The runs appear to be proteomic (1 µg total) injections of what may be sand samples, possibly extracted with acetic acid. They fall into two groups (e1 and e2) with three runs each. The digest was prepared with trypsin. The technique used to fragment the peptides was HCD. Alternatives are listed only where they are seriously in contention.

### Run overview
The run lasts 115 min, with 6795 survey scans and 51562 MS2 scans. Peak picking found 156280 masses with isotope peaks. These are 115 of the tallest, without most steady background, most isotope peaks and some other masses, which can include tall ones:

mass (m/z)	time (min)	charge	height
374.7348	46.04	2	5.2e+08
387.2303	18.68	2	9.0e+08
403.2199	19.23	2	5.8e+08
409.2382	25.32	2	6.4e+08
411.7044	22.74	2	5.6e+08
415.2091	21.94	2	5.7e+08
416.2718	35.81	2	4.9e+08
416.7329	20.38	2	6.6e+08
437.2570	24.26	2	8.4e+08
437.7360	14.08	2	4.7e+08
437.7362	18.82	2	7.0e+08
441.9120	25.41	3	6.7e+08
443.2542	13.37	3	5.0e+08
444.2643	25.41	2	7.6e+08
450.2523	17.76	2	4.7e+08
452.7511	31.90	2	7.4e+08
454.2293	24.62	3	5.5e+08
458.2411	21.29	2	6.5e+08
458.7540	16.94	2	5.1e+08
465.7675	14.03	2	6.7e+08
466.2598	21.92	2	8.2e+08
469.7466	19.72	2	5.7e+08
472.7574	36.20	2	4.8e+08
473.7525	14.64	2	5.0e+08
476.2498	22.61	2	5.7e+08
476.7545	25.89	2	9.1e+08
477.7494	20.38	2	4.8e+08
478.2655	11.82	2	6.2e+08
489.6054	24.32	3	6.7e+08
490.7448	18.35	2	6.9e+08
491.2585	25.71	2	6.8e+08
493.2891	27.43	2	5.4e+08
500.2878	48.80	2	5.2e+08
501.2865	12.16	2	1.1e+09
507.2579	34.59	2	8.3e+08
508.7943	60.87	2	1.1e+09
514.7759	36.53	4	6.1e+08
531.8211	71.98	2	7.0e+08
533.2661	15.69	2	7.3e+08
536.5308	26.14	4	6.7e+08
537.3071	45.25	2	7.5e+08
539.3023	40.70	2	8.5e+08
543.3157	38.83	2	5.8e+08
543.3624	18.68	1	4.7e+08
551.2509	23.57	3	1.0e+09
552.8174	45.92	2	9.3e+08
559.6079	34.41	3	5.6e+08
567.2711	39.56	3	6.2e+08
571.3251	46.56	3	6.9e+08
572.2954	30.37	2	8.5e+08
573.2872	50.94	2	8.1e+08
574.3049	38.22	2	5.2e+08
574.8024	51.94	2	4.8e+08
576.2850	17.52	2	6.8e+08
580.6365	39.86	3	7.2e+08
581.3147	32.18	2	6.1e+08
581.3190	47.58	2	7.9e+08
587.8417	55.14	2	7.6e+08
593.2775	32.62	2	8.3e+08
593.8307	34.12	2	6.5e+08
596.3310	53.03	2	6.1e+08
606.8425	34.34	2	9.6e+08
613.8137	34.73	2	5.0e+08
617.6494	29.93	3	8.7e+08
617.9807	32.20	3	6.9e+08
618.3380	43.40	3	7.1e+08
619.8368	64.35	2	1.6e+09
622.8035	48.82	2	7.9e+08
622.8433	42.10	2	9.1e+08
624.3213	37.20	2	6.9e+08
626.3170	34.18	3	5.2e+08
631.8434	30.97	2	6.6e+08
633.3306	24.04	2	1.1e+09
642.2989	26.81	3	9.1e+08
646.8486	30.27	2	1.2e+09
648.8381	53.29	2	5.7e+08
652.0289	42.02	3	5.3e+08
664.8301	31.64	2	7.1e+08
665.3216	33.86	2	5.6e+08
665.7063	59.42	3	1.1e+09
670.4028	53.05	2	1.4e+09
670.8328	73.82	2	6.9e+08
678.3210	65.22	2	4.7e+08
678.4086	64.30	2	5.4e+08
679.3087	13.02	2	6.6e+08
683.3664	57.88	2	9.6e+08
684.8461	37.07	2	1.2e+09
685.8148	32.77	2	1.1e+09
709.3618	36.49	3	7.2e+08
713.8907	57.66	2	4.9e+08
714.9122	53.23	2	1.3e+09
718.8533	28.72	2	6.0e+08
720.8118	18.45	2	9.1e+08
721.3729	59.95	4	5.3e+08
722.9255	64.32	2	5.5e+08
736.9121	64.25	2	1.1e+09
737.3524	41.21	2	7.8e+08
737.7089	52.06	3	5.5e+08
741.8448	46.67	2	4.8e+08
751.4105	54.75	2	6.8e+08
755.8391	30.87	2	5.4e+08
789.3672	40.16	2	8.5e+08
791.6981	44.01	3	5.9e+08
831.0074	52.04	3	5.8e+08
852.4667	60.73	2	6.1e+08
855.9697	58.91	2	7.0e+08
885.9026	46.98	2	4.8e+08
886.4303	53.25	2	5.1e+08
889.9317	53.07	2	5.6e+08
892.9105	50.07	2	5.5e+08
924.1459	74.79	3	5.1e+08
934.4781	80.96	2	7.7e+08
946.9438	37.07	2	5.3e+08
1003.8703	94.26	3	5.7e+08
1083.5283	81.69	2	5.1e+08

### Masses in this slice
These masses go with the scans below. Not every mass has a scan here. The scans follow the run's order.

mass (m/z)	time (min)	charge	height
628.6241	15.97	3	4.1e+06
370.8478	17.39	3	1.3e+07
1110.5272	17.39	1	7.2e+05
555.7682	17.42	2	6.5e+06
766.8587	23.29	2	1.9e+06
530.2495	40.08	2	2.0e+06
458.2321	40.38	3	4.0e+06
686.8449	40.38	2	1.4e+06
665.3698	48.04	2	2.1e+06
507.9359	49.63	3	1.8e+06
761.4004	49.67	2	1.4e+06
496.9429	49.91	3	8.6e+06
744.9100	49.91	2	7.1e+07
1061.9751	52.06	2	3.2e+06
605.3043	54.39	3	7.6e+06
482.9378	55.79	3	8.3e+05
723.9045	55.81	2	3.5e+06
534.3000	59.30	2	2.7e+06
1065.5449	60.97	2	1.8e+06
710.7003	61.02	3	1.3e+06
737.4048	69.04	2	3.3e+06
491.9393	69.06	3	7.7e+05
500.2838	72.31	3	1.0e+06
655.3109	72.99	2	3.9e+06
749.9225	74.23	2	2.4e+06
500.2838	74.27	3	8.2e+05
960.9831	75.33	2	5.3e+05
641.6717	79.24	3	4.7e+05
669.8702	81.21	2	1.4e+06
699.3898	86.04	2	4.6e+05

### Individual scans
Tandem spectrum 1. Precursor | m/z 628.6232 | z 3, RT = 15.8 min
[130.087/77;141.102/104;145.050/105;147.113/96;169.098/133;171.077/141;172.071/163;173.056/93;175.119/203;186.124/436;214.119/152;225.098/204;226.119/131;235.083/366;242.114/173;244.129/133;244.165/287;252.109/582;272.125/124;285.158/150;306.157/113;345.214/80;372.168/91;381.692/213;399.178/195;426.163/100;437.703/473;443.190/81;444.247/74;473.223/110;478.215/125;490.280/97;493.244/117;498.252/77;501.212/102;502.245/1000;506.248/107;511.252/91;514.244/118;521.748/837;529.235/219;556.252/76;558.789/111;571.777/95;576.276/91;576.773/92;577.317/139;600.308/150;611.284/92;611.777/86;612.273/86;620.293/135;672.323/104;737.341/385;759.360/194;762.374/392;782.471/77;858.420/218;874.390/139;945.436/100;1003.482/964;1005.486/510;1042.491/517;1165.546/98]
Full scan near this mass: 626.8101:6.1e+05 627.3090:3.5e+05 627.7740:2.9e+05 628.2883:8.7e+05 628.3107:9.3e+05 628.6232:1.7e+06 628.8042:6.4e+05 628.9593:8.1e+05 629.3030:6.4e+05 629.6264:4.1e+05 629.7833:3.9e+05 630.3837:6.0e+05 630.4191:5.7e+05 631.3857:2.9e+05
Matched peaks:
m/z 175.119: y1 +R
m/z 945.436: y9
m/z 473.223: y9 2+
m/z 1042.491: y10 +P
m/z 521.748: y10 2+
m/z 169.098: b2 +AP
m/z 226.119: b3 +G
m/z 141.102: a2
Possible peptides:
1. APGSPWM[Oxidation]VPGDVAM[Oxidation]SGHR	0.50
2. other	0.50

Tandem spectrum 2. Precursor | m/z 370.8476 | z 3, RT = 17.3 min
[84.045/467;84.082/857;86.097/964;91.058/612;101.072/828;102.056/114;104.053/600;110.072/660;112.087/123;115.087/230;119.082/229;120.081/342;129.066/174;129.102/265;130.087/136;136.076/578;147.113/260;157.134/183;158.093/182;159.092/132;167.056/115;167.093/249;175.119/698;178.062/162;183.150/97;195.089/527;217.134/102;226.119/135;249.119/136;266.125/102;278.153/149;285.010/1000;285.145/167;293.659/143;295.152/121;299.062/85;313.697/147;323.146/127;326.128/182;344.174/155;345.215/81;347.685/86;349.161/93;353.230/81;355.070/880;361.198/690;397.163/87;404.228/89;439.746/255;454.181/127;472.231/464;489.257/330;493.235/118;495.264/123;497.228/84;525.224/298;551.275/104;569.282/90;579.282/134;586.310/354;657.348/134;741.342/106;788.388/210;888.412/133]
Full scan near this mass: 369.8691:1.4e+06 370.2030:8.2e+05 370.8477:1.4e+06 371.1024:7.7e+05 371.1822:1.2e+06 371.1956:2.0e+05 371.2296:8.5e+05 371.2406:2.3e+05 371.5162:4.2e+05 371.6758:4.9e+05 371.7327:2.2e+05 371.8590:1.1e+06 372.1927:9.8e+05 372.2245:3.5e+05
Matched peaks:
m/z 175.119: y1 +R
m/z 361.198: y2 +W
m/z 489.257: y3 +Q
m/z 586.310: y4 +P
m/z 293.659: y4 2+
m/z 657.348: y5 +A
m/z 788.388: y6 +M
m/z 129.066: b2 +GA
m/z 323.146: b4 +GH
m/z 525.224: b6 +MA
m/z 344.174: y2-NH3
m/z 472.231: y3-NH3
m/z 569.282: y4-NH3
m/z 285.145: y4-NH3 2+
m/z 101.072: a2
m/z 158.093: a3
m/z 295.152: a4
m/z 497.228: a6
m/z 266.125: internal-AGH
m/z 326.128: internal-GHM
m/z 397.163: internal-AGHM
m/z 84.045: immonium Q-NH3
m/z 104.053: immonium M
m/z 110.072: immonium H
m/z 112.087: immonium R-NH3
m/z 159.092: immonium W
Possible peptides:
1. GAGHMAPQWR	0.99

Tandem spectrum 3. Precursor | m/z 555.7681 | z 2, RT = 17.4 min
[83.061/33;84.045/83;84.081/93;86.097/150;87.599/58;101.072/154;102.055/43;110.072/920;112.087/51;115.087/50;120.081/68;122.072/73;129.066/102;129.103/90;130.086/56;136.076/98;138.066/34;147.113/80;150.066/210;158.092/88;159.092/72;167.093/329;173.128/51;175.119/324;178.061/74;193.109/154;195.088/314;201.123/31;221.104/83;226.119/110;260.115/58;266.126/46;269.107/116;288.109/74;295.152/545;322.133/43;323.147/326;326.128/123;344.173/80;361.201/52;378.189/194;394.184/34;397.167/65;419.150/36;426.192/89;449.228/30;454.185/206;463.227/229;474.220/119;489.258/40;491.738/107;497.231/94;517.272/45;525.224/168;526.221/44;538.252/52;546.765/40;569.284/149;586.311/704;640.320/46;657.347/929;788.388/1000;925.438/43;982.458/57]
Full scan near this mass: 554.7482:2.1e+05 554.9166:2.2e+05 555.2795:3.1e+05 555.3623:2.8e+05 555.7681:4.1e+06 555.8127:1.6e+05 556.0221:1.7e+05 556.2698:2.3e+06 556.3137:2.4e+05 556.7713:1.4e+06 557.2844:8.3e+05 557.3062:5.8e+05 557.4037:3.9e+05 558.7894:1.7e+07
The same neutral mass as scan 2, in a different charge state and at about the same time. The peaks in common include scan 2's b4, b6, y1, y2, y3, y4, y5 and y6.
Matched peaks:
m/z 175.119: y1 +R
m/z 361.201: y2 +W
m/z 489.258: y3 +Q
m/z 586.311: y4 +P
m/z 657.347: y5 +A
m/z 788.388: y6 +M
m/z 463.227: y7 2+ +H
m/z 491.738: y8 2+ +G
m/z 129.066: b2 +GA
m/z 323.147: b4 +GH
m/z 454.185: b5 +M
m/z 525.224: b6 +A
m/z 344.173: y2-NH3
m/z 569.284: y4-NH3
m/z 640.320: y5-NH3
m/z 101.072: a2
m/z 158.092: a3
m/z 295.152: a4
m/z 426.192: a5
m/z 497.231: a6
m/z 546.765: parent-H2O 2+
m/z 167.093: internal-GH-CO
m/z 195.088: internal-GH
m/z 226.119: internal-PQ
m/z 266.126: internal-AGH
m/z 269.107: internal-HM
m/z 326.128: internal-GHM
m/z 397.167: internal-AGHM
m/z 84.045: immonium Q-NH3
m/z 110.072: immonium H
m/z 112.087: immonium R-NH3
m/z 159.092: immonium W
Possible peptides:
1. GAGHMAPQWR	0.99

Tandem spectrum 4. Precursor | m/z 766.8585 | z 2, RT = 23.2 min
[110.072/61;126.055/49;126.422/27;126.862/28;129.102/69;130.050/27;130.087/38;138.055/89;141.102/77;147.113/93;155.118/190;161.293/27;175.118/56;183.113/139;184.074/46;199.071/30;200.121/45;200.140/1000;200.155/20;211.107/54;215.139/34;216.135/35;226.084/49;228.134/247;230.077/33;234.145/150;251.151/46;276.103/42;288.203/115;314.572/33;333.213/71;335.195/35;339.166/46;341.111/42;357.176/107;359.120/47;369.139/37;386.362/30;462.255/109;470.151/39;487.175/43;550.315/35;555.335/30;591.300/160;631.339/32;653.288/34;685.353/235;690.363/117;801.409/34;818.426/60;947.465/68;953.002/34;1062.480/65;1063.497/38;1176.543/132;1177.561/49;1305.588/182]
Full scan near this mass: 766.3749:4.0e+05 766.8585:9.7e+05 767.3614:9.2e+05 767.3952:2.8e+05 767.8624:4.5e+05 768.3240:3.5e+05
Matched peaks:
m/z 147.113: y1 +K
m/z 234.145: y2 +S
m/z 333.213: y3 +V
m/z 462.255: y4 +E
m/z 591.300: y5 +E
m/z 690.363: y6 +V
m/z 818.426: y7 +Q
m/z 947.465: y8 +E
m/z 1062.480: y9 +D
m/z 1176.543: y10 +N
m/z 1305.588: y11 +E
m/z 653.288: y11 2+
m/z 228.134: b2 +NI
m/z 357.176: b3 +E
m/z 129.102: y1-H2O
m/z 130.087: y1-NH3
m/z 216.135: y2-H2O
m/z 801.409: y7-NH3
m/z 211.107: b2-NH3
m/z 339.166: b3-H2O
m/z 200.140: a2
m/z 230.077: internal-ND
m/z 341.111: internal-END-H2O
m/z 359.120: internal-END
m/z 487.175: internal-NDEQ
Possible peptides:
1. NIENDEQVEEVSK	0.99

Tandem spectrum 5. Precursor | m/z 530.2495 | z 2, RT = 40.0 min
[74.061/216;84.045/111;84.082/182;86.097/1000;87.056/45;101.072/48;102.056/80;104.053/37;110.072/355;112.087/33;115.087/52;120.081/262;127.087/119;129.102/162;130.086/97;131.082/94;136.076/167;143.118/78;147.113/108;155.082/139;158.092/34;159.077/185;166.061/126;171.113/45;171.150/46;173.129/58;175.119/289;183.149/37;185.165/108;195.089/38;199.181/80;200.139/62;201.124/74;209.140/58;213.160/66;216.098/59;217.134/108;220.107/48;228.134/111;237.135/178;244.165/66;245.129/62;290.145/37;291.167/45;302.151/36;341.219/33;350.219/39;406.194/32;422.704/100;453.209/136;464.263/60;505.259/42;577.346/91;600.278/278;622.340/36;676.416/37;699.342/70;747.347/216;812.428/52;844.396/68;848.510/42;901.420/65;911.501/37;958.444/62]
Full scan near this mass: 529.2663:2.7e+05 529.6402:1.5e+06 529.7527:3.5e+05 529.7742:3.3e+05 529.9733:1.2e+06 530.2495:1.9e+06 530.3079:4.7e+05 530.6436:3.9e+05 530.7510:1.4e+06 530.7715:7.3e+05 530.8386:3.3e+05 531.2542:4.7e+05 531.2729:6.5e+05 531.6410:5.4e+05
Matched peaks:
m/z 175.119: y1 +R
m/z 290.145: y2 +D
m/z 453.209: y3 +Y
m/z 600.278: y4 +F
m/z 747.347: y5 +F
m/z 844.396: y6 +P
m/z 422.704: y6 2+
m/z 901.420: y7 +G
m/z 958.444: y8 +G
m/z 159.077: b2 +TG
m/z 216.098: b3 +G
m/z 158.092: y1-NH3
m/z 74.061: a1
m/z 131.082: a2
m/z 302.151: internal-GPF
m/z 112.087: immonium R-NH3
m/z 120.081: immonium F
m/z 136.076: immonium Y
Possible peptides:
1. TGGPFFYDR	0.99

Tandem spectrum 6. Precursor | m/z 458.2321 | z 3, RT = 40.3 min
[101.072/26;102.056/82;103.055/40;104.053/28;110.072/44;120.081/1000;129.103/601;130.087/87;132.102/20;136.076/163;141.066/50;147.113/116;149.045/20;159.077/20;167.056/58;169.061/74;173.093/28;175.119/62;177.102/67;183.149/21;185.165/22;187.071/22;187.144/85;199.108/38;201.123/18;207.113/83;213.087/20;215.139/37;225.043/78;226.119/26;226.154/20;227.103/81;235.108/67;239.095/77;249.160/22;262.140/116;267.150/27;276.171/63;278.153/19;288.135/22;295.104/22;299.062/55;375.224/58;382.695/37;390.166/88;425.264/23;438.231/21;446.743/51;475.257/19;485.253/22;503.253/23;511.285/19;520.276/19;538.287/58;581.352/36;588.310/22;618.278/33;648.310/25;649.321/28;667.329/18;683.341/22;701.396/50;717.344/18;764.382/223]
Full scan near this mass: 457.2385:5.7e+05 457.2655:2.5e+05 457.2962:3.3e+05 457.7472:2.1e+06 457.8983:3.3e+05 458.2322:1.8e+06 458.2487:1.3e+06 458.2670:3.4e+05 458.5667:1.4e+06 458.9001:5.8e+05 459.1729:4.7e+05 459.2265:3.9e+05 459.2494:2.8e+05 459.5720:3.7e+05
Matched peaks:
m/z 147.113: y1 +K
m/z 262.140: y2 +D
m/z 375.224: y3 +I
m/z 538.287: y4 +Y
m/z 667.329: y5 +E
m/z 764.382: y6 +P
m/z 382.695: y6 2+
m/z 446.743: y7 2+ +K
m/z 520.276: y8 2+ +F
m/z 187.071: b2 +EG
m/z 129.103: y1-H2O
m/z 130.087: y1-NH3
m/z 649.321: y5-H2O
m/z 438.231: y7-NH3 2+
m/z 169.061: b2-H2O
m/z 102.056: a1
m/z 159.077: a2
m/z 199.108: internal-PE-CO
m/z 226.154: internal-KP
m/z 227.103: internal-PE
m/z 276.171: internal-FK
m/z 390.166: internal-PEY
m/z 503.253: internal-PEYI
m/z 618.278: internal-PEYID
m/z 120.081: immonium F
m/z 136.076: immonium Y
Possible peptides:
1. EGFFKPEYIDK	0.99

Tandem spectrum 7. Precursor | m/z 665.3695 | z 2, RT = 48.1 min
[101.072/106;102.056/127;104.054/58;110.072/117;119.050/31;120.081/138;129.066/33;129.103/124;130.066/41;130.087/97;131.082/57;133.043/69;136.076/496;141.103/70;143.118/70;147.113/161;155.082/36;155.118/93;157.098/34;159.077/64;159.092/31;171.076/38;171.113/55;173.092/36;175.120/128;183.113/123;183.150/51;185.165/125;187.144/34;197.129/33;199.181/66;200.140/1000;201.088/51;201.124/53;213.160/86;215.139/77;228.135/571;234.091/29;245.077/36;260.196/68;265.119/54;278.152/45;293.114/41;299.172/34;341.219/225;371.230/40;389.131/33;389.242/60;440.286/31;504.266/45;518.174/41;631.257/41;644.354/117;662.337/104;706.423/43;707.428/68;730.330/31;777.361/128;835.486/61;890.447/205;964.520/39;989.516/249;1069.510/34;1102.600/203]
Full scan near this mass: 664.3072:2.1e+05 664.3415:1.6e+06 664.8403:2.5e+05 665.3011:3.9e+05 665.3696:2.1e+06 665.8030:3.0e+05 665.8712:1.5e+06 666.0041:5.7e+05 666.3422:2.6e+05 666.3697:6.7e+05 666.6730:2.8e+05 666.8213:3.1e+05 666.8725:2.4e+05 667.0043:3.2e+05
Matched peaks:
m/z 147.113: y1 +K
m/z 260.196: y2 +L
m/z 389.242: y3 +E
m/z 504.266: y4 +D
m/z 662.337: y6 +SA
m/z 777.361: y7 +D
m/z 890.447: y8 +I
m/z 989.516: y9 +V
m/z 1102.600: y10 +I
m/z 228.135: b2 +NI
m/z 341.219: b3 +I
m/z 440.286: b4 +V
m/z 129.103: y1-H2O
m/z 130.087: y1-NH3
m/z 371.230: y3-H2O
m/z 200.140: a2
m/z 131.082: internal-SA-CO
m/z 159.077: internal-SA
m/z 185.165: internal-IV-CO
m/z 213.160: internal-IV
m/z 245.077: internal-DE
m/z 389.131: internal-DSAD
m/z 102.056: immonium E
Possible peptides:
1. NIIVIDSADELK	0.99

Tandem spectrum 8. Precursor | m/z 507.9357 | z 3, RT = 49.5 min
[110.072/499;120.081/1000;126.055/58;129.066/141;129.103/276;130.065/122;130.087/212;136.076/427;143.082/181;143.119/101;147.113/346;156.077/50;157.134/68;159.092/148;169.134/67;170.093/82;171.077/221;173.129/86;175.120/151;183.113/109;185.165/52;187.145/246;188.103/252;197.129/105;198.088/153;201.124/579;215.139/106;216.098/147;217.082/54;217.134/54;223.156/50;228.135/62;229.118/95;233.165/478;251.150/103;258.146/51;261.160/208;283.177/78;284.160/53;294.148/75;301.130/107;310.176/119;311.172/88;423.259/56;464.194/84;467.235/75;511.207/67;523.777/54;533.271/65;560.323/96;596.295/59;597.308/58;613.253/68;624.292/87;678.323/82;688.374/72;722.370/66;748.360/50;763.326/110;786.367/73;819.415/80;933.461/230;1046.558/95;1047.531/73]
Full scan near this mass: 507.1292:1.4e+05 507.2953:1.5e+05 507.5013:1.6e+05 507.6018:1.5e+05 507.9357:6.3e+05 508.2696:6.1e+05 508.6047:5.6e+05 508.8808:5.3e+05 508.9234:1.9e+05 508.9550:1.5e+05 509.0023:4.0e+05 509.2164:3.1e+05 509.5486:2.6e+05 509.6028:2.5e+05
Matched peaks:
m/z 147.113: y1 +K
m/z 310.176: y2 +Y
m/z 423.259: y3 +L
m/z 560.323: y4 +H
m/z 688.374: y5 +Q
m/z 819.415: y6 +M
m/z 933.461: y7 +N
m/z 467.235: y7 2+
m/z 1046.558: y8 +I
m/z 523.777: y8 2+
m/z 597.308: y9 2+ +F
m/z 216.098: b2 +NT
m/z 129.103: y1-H2O
m/z 130.087: y1-NH3
m/z 198.088: b2-H2O
m/z 311.172: b3-H2O
m/z 188.103: a2
m/z 187.145: internal-TI-CO
m/z 197.129: internal-TI-H2O
m/z 215.139: internal-TI
m/z 223.156: internal-HL-CO
m/z 228.135: internal-IN
m/z 233.165: internal-IF-CO
m/z 251.150: internal-HL
m/z 261.160: internal-IF
m/z 511.207: internal-NMQH
m/z 110.072: immonium H
m/z 120.081: immonium F
m/z 136.076: immonium Y
Possible peptides:
1. NTIFINMQHLYK	0.99

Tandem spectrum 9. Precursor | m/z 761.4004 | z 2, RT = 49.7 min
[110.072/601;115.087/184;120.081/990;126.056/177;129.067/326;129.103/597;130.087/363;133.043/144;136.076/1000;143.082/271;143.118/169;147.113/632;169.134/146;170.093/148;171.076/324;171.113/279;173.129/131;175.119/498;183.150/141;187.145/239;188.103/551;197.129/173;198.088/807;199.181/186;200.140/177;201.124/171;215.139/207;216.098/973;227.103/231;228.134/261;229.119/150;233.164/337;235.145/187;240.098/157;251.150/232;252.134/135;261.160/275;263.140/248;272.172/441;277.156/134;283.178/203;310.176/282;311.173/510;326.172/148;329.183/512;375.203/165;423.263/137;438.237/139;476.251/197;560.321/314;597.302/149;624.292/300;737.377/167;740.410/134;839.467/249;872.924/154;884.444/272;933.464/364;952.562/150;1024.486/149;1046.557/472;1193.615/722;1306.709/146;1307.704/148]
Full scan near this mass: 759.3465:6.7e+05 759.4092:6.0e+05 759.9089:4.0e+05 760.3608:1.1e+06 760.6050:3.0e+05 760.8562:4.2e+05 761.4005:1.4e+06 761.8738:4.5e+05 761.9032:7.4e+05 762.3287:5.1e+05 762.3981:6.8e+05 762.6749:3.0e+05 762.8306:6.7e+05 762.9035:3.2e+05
Same neutral mass as scan 8, at another charge and at about the same time. Recurring here: scan 8's b2, y1, y2, y3, y4, y7 and y8.
Matched peaks:
m/z 147.113: y1 +K
m/z 310.176: y2 +Y
m/z 423.263: y3 +L
m/z 560.321: y4 +H
m/z 933.464: y7 +NMQ
m/z 1046.557: y8 +I
m/z 1193.615: y9 +F
m/z 1306.709: y10 +I
m/z 216.098: b2 +NT
m/z 329.183: b3 +I
m/z 476.251: b4 +F
m/z 129.103: y1-H2O
m/z 130.087: y1-NH3
m/z 198.088: b2-H2O
m/z 311.173: b3-H2O
m/z 188.103: a2
m/z 187.145: internal-TI-CO
m/z 197.129: internal-TI-H2O
m/z 200.140: internal-IN-CO
m/z 215.139: internal-TI
m/z 228.134: internal-IN
m/z 233.164: internal-IF-CO
m/z 251.150: internal-HL
m/z 261.160: internal-IF
m/z 277.156: internal-LY
m/z 375.203: internal-FIN
m/z 110.072: immonium H
m/z 120.081: immonium F
m/z 136.076: immonium Y
m/z 1307.704: y10 isotope
Possible peptides:
1. NTIFINMQHLYK	0.99

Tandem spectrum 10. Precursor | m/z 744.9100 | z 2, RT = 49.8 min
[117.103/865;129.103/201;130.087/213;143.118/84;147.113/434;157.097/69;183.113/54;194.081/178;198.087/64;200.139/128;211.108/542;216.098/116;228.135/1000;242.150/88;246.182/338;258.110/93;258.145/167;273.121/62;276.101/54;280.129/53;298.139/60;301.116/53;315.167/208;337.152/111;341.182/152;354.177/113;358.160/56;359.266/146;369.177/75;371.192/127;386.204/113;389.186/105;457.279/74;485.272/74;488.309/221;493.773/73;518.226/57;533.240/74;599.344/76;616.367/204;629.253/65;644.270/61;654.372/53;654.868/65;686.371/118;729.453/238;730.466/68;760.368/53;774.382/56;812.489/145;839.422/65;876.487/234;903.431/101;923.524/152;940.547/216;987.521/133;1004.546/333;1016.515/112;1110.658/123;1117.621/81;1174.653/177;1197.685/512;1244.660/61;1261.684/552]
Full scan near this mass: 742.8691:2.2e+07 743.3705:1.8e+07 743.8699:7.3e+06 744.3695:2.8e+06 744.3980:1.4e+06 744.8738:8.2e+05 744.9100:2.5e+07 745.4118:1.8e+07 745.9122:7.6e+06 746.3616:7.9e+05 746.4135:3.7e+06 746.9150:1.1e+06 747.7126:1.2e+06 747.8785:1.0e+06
Matched peaks:
m/z 147.113: y1 +K
m/z 246.182: y2 +V
m/z 359.266: y3 +I
m/z 488.309: y4 +E
m/z 616.367: y5 +Q
m/z 729.453: y6 +L
m/z 876.487: y7 +M[Oxidation]
m/z 1004.546: y8 +Q
m/z 1117.621: y9 +I
m/z 1174.653: y10 +G
m/z 1261.684: y11 +S
m/z 228.135: b2 +VQ
m/z 315.167: b3 +S
m/z 485.272: b5 +GI
m/z 760.368: b7 +QM[Oxidation]
m/z 129.103: y1-H2O
m/z 130.087: y1-NH3
m/z 599.344: y5-NH3
m/z 812.489: y7-CH4SO
m/z 940.547: y8-CH4SO
m/z 987.521: y8-NH3
m/z 493.773: y8-H2O 2+
m/z 1110.658: y10-CH4SO
m/z 1197.685: y11-CH4SO
m/z 1244.660: y11-NH3
m/z 686.371: y12-H2O 2+
m/z 211.108: b2-NH3
m/z 298.139: b3-NH3
m/z 354.177: b4-H2O
m/z 200.139: a2
m/z 457.279: a5
m/z 198.087: internal-QS-H2O
m/z 216.098: internal-QS
m/z 242.150: internal-IQ
m/z 258.110: internal-QE
m/z 258.145: internal-SGI
m/z 273.121: internal-QSG
m/z 276.101: internal-QM[Oxidation]
m/z 371.192: internal-LQE
m/z 386.204: internal-QSGI
m/z 389.186: internal-IQM[Oxidation]
m/z 518.226: internal-M[Oxidation]LQE
Possible peptides:
1. VQSGIQM[Oxidation]LQEIVK	0.99

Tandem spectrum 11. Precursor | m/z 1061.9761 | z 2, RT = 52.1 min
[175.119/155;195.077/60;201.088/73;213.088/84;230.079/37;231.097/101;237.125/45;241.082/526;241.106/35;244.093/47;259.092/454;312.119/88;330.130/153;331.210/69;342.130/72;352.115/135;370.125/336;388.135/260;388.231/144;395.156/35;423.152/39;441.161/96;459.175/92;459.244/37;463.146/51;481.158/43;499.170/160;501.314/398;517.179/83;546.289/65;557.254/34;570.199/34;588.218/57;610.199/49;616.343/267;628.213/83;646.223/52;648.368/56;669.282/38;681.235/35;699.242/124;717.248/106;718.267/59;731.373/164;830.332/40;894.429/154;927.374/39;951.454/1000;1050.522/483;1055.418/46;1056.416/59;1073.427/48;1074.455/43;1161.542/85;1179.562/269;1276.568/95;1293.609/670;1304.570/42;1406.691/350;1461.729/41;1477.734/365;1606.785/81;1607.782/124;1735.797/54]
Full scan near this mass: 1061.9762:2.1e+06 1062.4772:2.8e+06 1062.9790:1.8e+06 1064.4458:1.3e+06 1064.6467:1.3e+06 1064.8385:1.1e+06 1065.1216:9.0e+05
Matched peaks:
m/z 175.119: y1 +R
m/z 331.210: y3 +GV
m/z 388.231: y4 +G
m/z 501.314: y5 +L
m/z 616.343: y6 +D
m/z 731.373: y7 +D
m/z 894.429: y8 +Y
m/z 951.454: y9 +G
m/z 1050.522: y10 +V
m/z 1179.562: y11 +E
m/z 1293.609: y12 +N
m/z 1406.691: y13 +L
m/z 1477.734: y14 +A
m/z 1606.785: y15 +E
m/z 1735.797: y16 +E
m/z 259.092: b2 +EE
m/z 388.135: b3 +E
m/z 517.179: b4 +E
m/z 646.223: b5 +E
m/z 830.332: b7 +AL
m/z 1073.427: b9 +NE
m/z 1161.542: y11-H2O
m/z 1276.568: y12-NH3
m/z 241.082: b2-H2O
m/z 370.125: b3-H2O
m/z 499.170: b4-H2O
m/z 628.213: b5-H2O
m/z 699.242: b6-H2O
m/z 1055.418: b9-H2O
m/z 231.097: a2
m/z 201.088: internal-EA
m/z 244.093: internal-NE
m/z 312.119: internal-EEA-H2O
m/z 330.130: internal-EEA
m/z 459.175: internal-EEEA
m/z 1056.416: b9-H2O isotope
m/z 1607.782: y15 isotope
Possible peptides:
1. EEEEEALNEVGYDDLGGVR	0.99

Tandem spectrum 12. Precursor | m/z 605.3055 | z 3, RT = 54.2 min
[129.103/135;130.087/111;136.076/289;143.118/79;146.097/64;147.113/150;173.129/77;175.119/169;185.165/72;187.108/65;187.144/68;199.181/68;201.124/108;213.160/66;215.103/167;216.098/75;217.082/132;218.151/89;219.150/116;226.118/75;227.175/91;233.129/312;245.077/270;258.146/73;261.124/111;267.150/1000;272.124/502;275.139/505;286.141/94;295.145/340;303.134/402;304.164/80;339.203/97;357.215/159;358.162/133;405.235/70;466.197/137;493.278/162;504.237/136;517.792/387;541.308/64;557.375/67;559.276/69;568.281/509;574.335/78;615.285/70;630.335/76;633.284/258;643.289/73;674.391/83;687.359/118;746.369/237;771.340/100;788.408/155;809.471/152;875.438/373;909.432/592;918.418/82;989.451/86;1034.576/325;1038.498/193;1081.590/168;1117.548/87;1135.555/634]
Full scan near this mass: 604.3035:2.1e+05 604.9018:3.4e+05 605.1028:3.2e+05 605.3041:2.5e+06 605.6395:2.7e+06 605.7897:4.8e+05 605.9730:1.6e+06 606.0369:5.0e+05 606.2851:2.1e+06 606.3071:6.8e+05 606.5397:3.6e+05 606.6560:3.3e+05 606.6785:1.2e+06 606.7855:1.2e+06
Matched peaks:
m/z 147.113: y1 +K
m/z 218.151: y2 +A
m/z 493.278: y5 +GAF
m/z 630.335: y6 +H
m/z 687.359: y7 +G
m/z 788.408: y8 +T
m/z 875.438: y9 +S
m/z 1038.498: y10 +Y
m/z 1135.555: y11 +P
m/z 568.281: y11 2+
m/z 295.145: b2 +FF
m/z 129.103: y1-H2O
m/z 130.087: y1-NH3
m/z 201.124: y2-NH3
m/z 1117.548: y11-H2O
m/z 559.276: y11-H2O 2+
m/z 267.150: a2
m/z 272.124: internal-VDG
m/z 286.141: internal-DGL
m/z 643.289: internal-PYSTGH
m/z 136.076: immonium Y
Possible peptides:
1. FFVDGLPYSTGHGAFAK	0.99

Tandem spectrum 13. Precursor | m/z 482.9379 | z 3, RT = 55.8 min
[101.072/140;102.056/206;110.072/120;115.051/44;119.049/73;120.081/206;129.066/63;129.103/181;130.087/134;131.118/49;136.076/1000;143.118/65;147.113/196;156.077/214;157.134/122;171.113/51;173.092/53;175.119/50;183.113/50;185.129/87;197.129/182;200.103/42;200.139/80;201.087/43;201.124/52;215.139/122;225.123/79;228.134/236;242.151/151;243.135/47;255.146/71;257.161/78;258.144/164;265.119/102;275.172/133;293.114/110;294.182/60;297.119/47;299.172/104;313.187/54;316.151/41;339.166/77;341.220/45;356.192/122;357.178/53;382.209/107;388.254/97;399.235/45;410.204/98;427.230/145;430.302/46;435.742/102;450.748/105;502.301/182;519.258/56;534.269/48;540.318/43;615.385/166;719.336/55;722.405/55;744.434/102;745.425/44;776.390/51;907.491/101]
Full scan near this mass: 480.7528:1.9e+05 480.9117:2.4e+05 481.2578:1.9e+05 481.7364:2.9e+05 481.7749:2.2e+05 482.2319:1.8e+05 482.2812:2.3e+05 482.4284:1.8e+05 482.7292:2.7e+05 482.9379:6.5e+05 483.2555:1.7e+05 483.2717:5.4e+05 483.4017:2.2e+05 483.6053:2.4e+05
Matched peaks:
m/z 147.113: y1 +K
m/z 275.172: y2 +Q
m/z 388.254: y3 +L
m/z 502.301: y4 +N
m/z 615.385: y5 +L
m/z 744.434: y6 +E
m/z 907.491: y7 +Y
m/z 115.051: b2 +GG
m/z 228.134: b3 +L
m/z 356.192: b4 +Q
m/z 427.230: b5 +A
m/z 540.318: b6 +I
m/z 129.103: y1-H2O
m/z 130.087: y1-NH3
m/z 257.161: y2-H2O
m/z 258.144: y2-NH3
m/z 339.166: b4-NH3
m/z 410.204: b5-NH3
m/z 200.139: a3
m/z 399.235: a5
m/z 143.118: internal-GL-CO
m/z 157.134: internal-AI-CO
m/z 171.113: internal-GL
m/z 185.129: internal-AI
m/z 200.103: internal-QA
m/z 215.139: internal-EL-CO
m/z 225.123: internal-EL-H2O
m/z 242.151: internal-LQ
m/z 243.135: internal-EL
m/z 265.119: internal-YE-CO
m/z 293.114: internal-YE
m/z 299.172: internal-GLQ
m/z 313.187: internal-LQA
m/z 341.220: internal-LNL
m/z 357.178: internal-ELN
m/z 101.072: immonium Q
m/z 102.056: immonium E
m/z 136.076: immonium Y
Possible peptides:
1. GGLQAIYELNLQK	0.99

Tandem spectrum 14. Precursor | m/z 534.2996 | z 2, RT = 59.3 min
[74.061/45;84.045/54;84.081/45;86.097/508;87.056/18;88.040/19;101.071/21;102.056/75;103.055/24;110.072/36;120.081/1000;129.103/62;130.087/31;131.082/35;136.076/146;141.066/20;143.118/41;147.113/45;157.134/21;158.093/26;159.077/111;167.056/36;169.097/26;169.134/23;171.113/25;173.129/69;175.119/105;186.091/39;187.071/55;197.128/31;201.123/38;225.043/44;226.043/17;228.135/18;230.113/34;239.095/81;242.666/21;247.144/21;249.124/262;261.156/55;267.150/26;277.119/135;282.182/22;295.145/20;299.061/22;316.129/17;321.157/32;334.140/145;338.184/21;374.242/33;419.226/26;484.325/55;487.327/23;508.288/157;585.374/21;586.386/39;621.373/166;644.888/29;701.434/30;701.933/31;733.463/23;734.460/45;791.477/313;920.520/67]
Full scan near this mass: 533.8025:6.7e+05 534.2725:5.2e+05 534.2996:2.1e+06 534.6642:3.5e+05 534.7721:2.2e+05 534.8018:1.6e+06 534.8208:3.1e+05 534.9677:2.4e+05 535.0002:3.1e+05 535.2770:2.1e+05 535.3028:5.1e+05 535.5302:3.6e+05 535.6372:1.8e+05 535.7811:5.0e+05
Matched peaks:
m/z 175.119: y1 +R
m/z 338.184: y2 +Y
m/z 508.288: y4 +GL
m/z 621.373: y5 +L
m/z 734.460: y6 +L
m/z 791.477: y7 +G
m/z 920.520: y8 +E
m/z 277.119: b2 +FE
m/z 334.140: b3 +G
m/z 158.093: y1-NH3
m/z 321.157: y2-NH3
m/z 316.129: b3-H2O
m/z 249.124: a2
m/z 143.118: internal-GL-CO
m/z 159.077: internal-EG-CO
m/z 171.113: internal-GL
m/z 187.071: internal-EG
m/z 84.045: immonium E-H2O
m/z 86.097: immonium L/I
m/z 102.056: immonium E
m/z 120.081: immonium F
m/z 136.076: immonium Y
Possible peptides:
1. FEGLLGLYR	0.99

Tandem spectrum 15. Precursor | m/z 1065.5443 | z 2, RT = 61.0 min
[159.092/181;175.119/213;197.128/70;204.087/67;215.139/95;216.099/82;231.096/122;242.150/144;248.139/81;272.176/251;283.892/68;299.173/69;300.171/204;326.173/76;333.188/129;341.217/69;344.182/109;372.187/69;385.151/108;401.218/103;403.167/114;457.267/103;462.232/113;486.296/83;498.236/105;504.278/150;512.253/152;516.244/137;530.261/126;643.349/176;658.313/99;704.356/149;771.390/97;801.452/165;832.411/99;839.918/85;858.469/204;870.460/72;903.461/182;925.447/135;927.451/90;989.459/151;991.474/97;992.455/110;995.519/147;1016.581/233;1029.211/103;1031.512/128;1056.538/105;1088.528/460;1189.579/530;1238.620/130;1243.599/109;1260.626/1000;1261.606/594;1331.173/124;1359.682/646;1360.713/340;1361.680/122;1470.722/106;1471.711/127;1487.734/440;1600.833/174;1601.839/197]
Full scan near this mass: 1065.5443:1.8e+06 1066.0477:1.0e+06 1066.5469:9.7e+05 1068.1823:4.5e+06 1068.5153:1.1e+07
Matched peaks:
m/z 175.119: y1 +R
m/z 333.188: y3 +AS
m/z 462.232: y4 +E
m/z 704.356: y6 +LE
m/z 832.411: y7 +Q
m/z 903.461: y8 +A
m/z 1031.512: y9 +Q
m/z 1088.528: y10 +G
m/z 1189.579: y11 +T
m/z 1260.626: y12 +A
m/z 1359.682: y13 +V
m/z 1487.734: y14 +Q
m/z 1600.833: y15 +L
m/z 300.171: b2 +WL
m/z 401.218: b3 +T
m/z 530.261: b4 +E
m/z 643.349: b5 +L
m/z 771.390: b6 +Q
m/z 870.460: b7 +V
m/z 1243.599: y12-NH3
m/z 1470.722: y14-NH3
m/z 512.253: b4-H2O
m/z 272.176: a2
m/z 1056.538: parent-H2O 2+
m/z 197.128: internal-LT-H2O
m/z 215.139: internal-LT
m/z 231.096: internal-TE
m/z 242.150: internal-LQ
m/z 299.173: internal-QVA
m/z 326.173: internal-LTE-H2O
m/z 341.217: internal-LQV
m/z 344.182: internal-LTE
m/z 457.267: internal-LTEL
m/z 159.092: immonium W
m/z 1601.839: y15 isotope
Possible peptides:
1. WLTELQVATGQAQLEEASR	0.99

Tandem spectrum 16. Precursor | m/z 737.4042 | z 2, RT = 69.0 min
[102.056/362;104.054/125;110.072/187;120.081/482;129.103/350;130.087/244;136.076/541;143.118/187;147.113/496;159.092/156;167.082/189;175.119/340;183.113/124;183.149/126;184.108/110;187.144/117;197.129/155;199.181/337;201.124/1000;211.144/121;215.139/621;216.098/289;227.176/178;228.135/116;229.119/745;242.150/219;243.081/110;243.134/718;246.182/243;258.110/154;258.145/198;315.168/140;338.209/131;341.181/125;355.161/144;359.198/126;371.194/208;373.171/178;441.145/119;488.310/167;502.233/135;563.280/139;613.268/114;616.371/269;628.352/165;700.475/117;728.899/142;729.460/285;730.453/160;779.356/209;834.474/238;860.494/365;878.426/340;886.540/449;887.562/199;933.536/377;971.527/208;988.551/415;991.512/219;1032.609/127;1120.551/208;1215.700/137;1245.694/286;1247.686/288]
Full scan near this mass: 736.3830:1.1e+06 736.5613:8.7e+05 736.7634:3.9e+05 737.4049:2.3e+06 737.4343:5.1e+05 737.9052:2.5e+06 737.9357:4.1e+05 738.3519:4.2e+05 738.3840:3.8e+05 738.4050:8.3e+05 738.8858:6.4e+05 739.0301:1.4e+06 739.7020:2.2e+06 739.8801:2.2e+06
Against scan 10, the neutral mass is about 15.01 Da lighter. Recurring here: that scan's y1, y2, y4, y5 and y6.
Matched peaks:
m/z 147.113: y1 +K
m/z 246.182: y2 +V
m/z 488.310: y4 +EI
m/z 616.371: y5 +Q
m/z 729.460: y6 +L
m/z 860.494: y7 +M
m/z 988.551: y8 +Q
m/z 1245.694: y11 +SGI
m/z 229.119: b2 +VQ[Deamidated]
m/z 373.171: b4 +SG
m/z 129.103: y1-H2O
m/z 130.087: y1-NH3
m/z 971.527: y8-NH3
m/z 355.161: b4-H2O
m/z 201.124: a2
m/z 728.899: parent-NH3 2+
m/z 258.145: internal-SGI
m/z 371.194: internal-LQE
m/z 502.233: internal-MLQE
m/z 102.056: immonium E
m/z 104.054: immonium M
Possible peptides:
1. VQ[Deamidated]SGIQMLQEIVK	0.99

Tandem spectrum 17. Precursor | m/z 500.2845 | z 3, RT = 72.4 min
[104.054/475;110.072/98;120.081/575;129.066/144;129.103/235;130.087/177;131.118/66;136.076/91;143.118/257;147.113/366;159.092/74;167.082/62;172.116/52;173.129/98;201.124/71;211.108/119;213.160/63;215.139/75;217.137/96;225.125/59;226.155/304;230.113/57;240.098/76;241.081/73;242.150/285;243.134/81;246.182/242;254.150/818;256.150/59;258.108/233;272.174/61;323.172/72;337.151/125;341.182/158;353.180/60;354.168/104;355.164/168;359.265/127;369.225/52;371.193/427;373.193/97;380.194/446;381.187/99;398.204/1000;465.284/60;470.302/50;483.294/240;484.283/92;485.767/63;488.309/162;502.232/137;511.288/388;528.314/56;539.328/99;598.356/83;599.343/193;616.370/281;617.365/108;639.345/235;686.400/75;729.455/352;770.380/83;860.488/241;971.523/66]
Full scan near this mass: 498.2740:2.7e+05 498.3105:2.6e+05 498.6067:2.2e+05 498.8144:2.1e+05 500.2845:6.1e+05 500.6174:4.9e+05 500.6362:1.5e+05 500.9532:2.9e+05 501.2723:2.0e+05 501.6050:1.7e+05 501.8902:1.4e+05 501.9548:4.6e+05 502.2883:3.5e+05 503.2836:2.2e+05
Compared with scan 10, this peptide measures about 10.03 Da heavier. Recurring here: that scan's y1, y2, y3, y4, y5 and y6. Shifted by that mass: that scan's b7 to 770.380.
Matched peaks:
m/z 147.113: y1 +K
m/z 246.182: y2 +V
m/z 359.265: y3 +I
m/z 488.309: y4 +E
m/z 616.370: y5 +Q
m/z 729.455: y6 +L
m/z 860.488: y7 +M
m/z 254.150: b2 +[Delta:H(2)C(2)]-VQ
m/z 341.182: b3 +S
m/z 398.204: b4 +G
m/z 511.288: b5 +I
m/z 639.345: b6 +Q
m/z 770.380: b7 +M
m/z 129.103: y1-H2O
m/z 130.087: y1-NH3
m/z 470.302: y4-H2O
m/z 598.356: y5-H2O
m/z 599.343: y5-NH3
m/z 971.523: y8-NH3
m/z 485.767: y8-H2O 2+
m/z 323.172: b3-H2O
m/z 380.194: b4-H2O
m/z 226.155: a2
m/z 483.294: a5
m/z 213.160: internal-IV
m/z 215.139: internal-EI-CO
m/z 225.125: internal-EI-H2O
m/z 230.113: internal-QE-CO
m/z 240.098: internal-QE-H2O
m/z 242.150: internal-IQ
m/z 243.134: internal-EI
m/z 258.108: internal-QE
m/z 353.180: internal-LQE-H2O
m/z 371.193: internal-LQE
m/z 373.193: internal-IQM
m/z 502.232: internal-MLQE
m/z 104.054: immonium M
Possible peptides:
1. [Delta:H(2)C(2)]-VQSGIQMLQEIVK	0.90

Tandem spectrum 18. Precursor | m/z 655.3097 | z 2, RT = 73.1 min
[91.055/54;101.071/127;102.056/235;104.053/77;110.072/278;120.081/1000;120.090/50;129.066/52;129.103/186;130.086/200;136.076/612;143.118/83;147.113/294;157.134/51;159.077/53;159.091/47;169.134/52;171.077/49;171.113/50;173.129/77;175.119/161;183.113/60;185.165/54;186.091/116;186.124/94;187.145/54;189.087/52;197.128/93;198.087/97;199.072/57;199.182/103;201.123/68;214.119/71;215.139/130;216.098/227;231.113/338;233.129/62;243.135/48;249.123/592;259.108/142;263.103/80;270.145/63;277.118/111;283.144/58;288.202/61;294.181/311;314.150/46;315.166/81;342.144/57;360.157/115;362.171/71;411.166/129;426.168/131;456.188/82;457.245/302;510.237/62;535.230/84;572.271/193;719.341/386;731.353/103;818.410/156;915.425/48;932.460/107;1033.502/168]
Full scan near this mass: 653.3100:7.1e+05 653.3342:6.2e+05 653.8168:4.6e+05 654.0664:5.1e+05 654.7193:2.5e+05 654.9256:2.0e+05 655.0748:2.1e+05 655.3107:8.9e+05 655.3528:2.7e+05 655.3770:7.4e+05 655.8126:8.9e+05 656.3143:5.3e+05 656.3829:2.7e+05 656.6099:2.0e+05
Matched peaks:
m/z 147.113: y1 +K
m/z 294.181: y2 +F
m/z 457.245: y3 +Y
m/z 572.271: y4 +D
m/z 719.341: y5 +F
m/z 818.410: y6 +V
m/z 932.460: y7 +N
m/z 1033.502: y8 +T
m/z 277.118: b2 +EF
m/z 129.103: y1-H2O
m/z 130.086: y1-NH3
m/z 915.425: y7-NH3
m/z 259.108: b2-H2O
m/z 360.157: b3-H2O
m/z 102.056: a1
m/z 249.123: a2
m/z 186.124: internal-NV-CO
m/z 198.087: internal-TN-H2O
m/z 214.119: internal-NV
m/z 216.098: internal-TN
m/z 263.103: internal-FD
m/z 315.166: internal-TNV
m/z 362.171: internal-VFD
m/z 426.168: internal-FDY
m/z 120.081: immonium F
m/z 136.076: immonium Y
Possible peptides:
1. EFTNVFDYFK	0.99

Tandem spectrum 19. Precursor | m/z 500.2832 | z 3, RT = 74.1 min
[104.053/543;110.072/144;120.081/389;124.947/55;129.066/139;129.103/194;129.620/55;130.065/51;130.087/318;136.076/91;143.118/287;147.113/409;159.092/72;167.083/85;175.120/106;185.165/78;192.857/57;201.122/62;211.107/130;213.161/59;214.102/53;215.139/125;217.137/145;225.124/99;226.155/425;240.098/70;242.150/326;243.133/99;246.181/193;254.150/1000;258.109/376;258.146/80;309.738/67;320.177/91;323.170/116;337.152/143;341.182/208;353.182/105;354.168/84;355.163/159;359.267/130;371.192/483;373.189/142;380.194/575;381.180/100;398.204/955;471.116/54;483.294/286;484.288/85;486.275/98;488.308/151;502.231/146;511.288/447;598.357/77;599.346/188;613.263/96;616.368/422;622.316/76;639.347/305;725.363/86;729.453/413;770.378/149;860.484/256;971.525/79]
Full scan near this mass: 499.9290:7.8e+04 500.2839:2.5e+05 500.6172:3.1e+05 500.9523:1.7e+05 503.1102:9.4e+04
The same precursor as scan 17, but 2 min later. Recurring here: scan 17's b6, y1, y2, y3, y4, y5, y6 and y7.
Matched peaks:
m/z 147.113: y1 +K
m/z 246.181: y2 +V
m/z 359.267: y3 +I
m/z 488.308: y4 +E
m/z 616.368: y5 +Q
m/z 729.453: y6 +L
m/z 860.484: y7 +M
m/z 254.150: b2 +[Delta:H(2)C(2)]-VQ
m/z 341.182: b3 +S
m/z 398.204: b4 +G
m/z 511.288: b5 +I
m/z 639.347: b6 +Q
m/z 129.103: y1-H2O
m/z 130.087: y1-NH3
m/z 598.357: y5-H2O
m/z 599.346: y5-NH3
m/z 971.525: y8-NH3
m/z 323.170: b3-H2O
m/z 380.194: b4-H2O
m/z 381.180: b4-NH3
m/z 622.316: b6-NH3
m/z 226.155: a2
m/z 483.294: a5
m/z 185.165: internal-IV-CO
m/z 213.161: internal-IV
m/z 215.139: internal-EI-CO
m/z 225.124: internal-EI-H2O
m/z 240.098: internal-QE-H2O
m/z 242.150: internal-IQ
m/z 243.133: internal-EI
m/z 258.109: internal-QE
m/z 258.146: internal-SGI
m/z 353.182: internal-LQE-H2O
m/z 371.192: internal-LQE
m/z 373.189: internal-IQM
m/z 486.275: internal-IQML
m/z 502.231: internal-MLQE
m/z 104.053: immonium M
Possible peptides:
1. [Delta:H(2)C(2)]-VQSGIQMLQEIVK	0.90

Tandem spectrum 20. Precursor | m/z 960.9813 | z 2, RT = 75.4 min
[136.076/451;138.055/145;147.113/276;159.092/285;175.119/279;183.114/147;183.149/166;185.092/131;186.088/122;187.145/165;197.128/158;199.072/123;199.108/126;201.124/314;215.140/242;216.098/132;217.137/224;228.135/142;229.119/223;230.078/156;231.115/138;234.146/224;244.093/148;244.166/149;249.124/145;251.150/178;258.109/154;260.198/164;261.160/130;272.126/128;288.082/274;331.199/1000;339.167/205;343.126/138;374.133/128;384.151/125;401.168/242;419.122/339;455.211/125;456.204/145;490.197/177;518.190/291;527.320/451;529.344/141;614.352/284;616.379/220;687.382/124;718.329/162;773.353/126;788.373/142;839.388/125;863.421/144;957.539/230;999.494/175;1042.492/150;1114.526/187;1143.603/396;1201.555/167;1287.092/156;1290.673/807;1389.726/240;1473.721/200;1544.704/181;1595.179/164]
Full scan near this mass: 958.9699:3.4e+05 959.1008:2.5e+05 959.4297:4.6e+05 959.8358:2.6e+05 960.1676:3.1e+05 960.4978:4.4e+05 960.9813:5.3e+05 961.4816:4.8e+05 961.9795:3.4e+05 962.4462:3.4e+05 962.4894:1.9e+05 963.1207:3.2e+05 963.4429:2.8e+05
Matched peaks:
m/z 147.113: y1 +K
m/z 234.146: y2 +S
m/z 331.199: y3 +P
m/z 527.320: y5 +PV
m/z 614.352: y6 +S
m/z 957.539: y9 +TEL
m/z 1143.603: y10 +W
m/z 1290.673: y11 +F
m/z 1389.726: y12 +V
m/z 229.119: b2 +ID
m/z 401.168: b4 +GD
m/z 201.124: a2
m/z 288.082: internal-DGD
m/z 419.122: internal-DGDM
m/z 159.092: immonium W
Possible peptides:
1. IDGDMVFWTELSPVPSK	0.99

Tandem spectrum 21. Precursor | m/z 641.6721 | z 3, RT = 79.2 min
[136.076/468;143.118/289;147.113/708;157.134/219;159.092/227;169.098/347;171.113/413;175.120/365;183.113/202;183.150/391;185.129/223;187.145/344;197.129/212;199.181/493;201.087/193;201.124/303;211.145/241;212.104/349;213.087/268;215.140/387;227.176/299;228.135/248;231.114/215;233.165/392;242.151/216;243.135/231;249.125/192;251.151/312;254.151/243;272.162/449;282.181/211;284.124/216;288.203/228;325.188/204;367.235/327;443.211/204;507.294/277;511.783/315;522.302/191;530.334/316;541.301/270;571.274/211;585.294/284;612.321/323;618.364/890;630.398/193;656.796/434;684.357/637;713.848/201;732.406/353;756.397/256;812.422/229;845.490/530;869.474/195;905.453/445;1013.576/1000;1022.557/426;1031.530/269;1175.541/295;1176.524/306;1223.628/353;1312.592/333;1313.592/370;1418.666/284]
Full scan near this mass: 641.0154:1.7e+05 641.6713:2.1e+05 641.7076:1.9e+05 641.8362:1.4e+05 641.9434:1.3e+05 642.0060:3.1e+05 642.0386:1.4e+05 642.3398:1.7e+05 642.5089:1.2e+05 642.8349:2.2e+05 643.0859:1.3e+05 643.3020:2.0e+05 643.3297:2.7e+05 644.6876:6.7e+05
Matched peaks:
m/z 147.113: y1 +K
m/z 197.129: y3 2+ +FV
m/z 522.302: y4 +E
m/z 1175.541: y9
m/z 1312.592: y10 +H
m/z 656.796: y10 2+
m/z 905.453: y15 2+
m/z 171.113: b2 +IG
m/z 367.235: b4-H2O
m/z 845.490: b8-H2O
m/z 143.118: a2
m/z 1313.592: y10 isotope
Possible peptides:
1. IGLTLLHDEFFDEFVK	0.85
2. other	0.15

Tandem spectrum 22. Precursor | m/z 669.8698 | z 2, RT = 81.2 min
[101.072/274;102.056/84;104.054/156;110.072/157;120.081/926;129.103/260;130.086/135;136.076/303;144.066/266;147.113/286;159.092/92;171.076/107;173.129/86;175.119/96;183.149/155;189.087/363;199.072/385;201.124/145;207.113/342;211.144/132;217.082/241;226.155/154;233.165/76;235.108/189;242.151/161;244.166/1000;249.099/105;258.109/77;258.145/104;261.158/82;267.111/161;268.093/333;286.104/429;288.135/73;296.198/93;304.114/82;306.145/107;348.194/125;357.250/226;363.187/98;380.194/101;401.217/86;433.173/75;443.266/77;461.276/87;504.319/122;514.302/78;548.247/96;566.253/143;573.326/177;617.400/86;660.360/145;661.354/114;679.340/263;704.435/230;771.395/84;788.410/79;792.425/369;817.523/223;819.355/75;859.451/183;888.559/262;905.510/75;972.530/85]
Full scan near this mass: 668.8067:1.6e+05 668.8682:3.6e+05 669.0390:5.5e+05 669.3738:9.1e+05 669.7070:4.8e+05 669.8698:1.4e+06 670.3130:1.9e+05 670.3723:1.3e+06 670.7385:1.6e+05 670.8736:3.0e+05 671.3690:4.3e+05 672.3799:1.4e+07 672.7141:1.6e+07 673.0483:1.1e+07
Matched peaks:
m/z 147.113: y1 +K
m/z 244.166: y2 +P
m/z 357.250: y3 +L
m/z 504.319: y4 +F
m/z 617.400: y5 +I
m/z 704.435: y6 +S
m/z 817.523: y7 +L
m/z 888.559: y8 +A
m/z 217.082: b2 +DT
m/z 304.114: b3 +S
m/z 129.103: y1-H2O
m/z 130.086: y1-NH3
m/z 226.155: y2-H2O
m/z 199.072: b2-H2O
m/z 286.104: b3-H2O
m/z 433.173: b4-H2O
m/z 189.087: a2
m/z 661.354: parent-NH3 2+
m/z 173.129: internal-LS-CO
m/z 183.149: internal-LP-CO
m/z 201.124: internal-LS
m/z 207.113: internal-SF-CO
m/z 211.144: internal-LP
m/z 233.165: internal-IF-CO
m/z 235.108: internal-SF
m/z 261.158: internal-IF
m/z 288.135: internal-SFA-H2O
m/z 306.145: internal-SFA
m/z 348.194: internal-SIF
m/z 461.276: internal-LSIF
m/z 120.081: immonium F
Possible peptides:
1. DTSFALSIFLPK	0.99

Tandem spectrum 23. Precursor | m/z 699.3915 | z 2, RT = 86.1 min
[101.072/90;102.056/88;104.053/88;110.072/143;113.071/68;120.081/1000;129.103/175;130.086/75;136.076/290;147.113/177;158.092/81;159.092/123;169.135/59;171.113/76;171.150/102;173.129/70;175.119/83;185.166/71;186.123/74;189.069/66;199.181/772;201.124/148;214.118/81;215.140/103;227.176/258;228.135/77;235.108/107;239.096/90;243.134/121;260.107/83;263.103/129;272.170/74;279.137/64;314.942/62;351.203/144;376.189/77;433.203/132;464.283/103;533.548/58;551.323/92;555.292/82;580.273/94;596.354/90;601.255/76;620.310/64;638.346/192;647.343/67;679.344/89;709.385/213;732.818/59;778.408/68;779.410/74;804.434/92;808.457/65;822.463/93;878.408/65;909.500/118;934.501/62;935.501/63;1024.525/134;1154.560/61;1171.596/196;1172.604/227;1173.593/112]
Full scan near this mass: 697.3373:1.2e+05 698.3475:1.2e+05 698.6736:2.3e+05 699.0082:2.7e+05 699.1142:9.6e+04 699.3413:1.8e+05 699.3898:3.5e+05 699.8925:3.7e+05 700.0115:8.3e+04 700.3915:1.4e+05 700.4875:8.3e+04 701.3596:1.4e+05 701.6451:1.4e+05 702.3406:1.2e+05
Matched peaks:
m/z 147.113: y1 +K
m/z 351.203: y3 +GF
m/z 464.283: y4 +L
m/z 551.323: y5 +S
m/z 638.346: y6 +S
m/z 709.385: y7 +A
m/z 822.463: y8 +L
m/z 909.500: y9 +S
m/z 1024.525: y10 +D
m/z 1171.596: y11 +F
m/z 227.176: b2 +LL
m/z 934.501: b9
m/z 129.103: y1-H2O
m/z 130.086: y1-NH3
m/z 1154.560: y11-NH3
m/z 199.181: a2
m/z 171.113: internal-LG
m/z 173.129: internal-SL-CO
m/z 201.124: internal-SL
m/z 235.108: internal-FD-CO
m/z 263.103: internal-FD
m/z 120.081: immonium F
m/z 935.501: b9 isotope
m/z 1172.604: y11 isotope
Possible peptides:
1. LLFDSLASSLGFK	0.99
Apparently also in the isolation window: GMAMNLDVDNVGVVVFGNDK [z=3] - b2 189.069, b3 260.107, y4 433.203, y5 580.273, y6 679.344, y7 778.408

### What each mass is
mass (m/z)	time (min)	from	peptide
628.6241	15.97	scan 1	APGSPWM[Oxidation]VPGDVAM[Oxidation]SGHR (only a guess)
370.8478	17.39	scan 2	GAGHMAPQWR
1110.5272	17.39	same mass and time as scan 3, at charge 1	GAGHMAPQWR
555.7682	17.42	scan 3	GAGHMAPQWR
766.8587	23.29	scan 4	NIENDEQVEEVSK
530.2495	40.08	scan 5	TGGPFFYDR
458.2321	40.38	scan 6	EGFFKPEYIDK
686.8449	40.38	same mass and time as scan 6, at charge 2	EGFFKPEYIDK
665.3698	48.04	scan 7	NIIVIDSADELK
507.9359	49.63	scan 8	NTIFINMQHLYK
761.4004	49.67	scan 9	NTIFINMQHLYK
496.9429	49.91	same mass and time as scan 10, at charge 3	VQSGIQM[Oxidation]LQEIVK
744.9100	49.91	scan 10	VQSGIQM[Oxidation]LQEIVK
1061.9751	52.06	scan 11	EEEEEALNEVGYDDLGGVR
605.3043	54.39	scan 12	FFVDGLPYSTGHGAFAK
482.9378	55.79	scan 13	GGLQAIYELNLQK
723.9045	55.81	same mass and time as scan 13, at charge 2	GGLQAIYELNLQK
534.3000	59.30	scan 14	FEGLLGLYR
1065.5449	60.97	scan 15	WLTELQVATGQAQLEEASR
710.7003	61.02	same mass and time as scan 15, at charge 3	WLTELQVATGQAQLEEASR
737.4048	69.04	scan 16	VQ[Deamidated]SGIQMLQEIVK
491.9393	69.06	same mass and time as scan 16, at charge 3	VQ[Deamidated]SGIQMLQEIVK
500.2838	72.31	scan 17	[Delta:H(2)C(2)]-VQSGIQMLQEIVK
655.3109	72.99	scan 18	EFTNVFDYFK
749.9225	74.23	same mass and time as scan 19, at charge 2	[Delta:H(2)C(2)]-VQSGIQMLQEIVK
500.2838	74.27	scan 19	[Delta:H(2)C(2)]-VQSGIQMLQEIVK
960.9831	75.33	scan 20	IDGDMVFWTELSPVPSK
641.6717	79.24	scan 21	IGLTLLHDEFFDEFVK
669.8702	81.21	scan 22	DTSFALSIFLPK
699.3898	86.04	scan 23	LLFDSLASSLGFK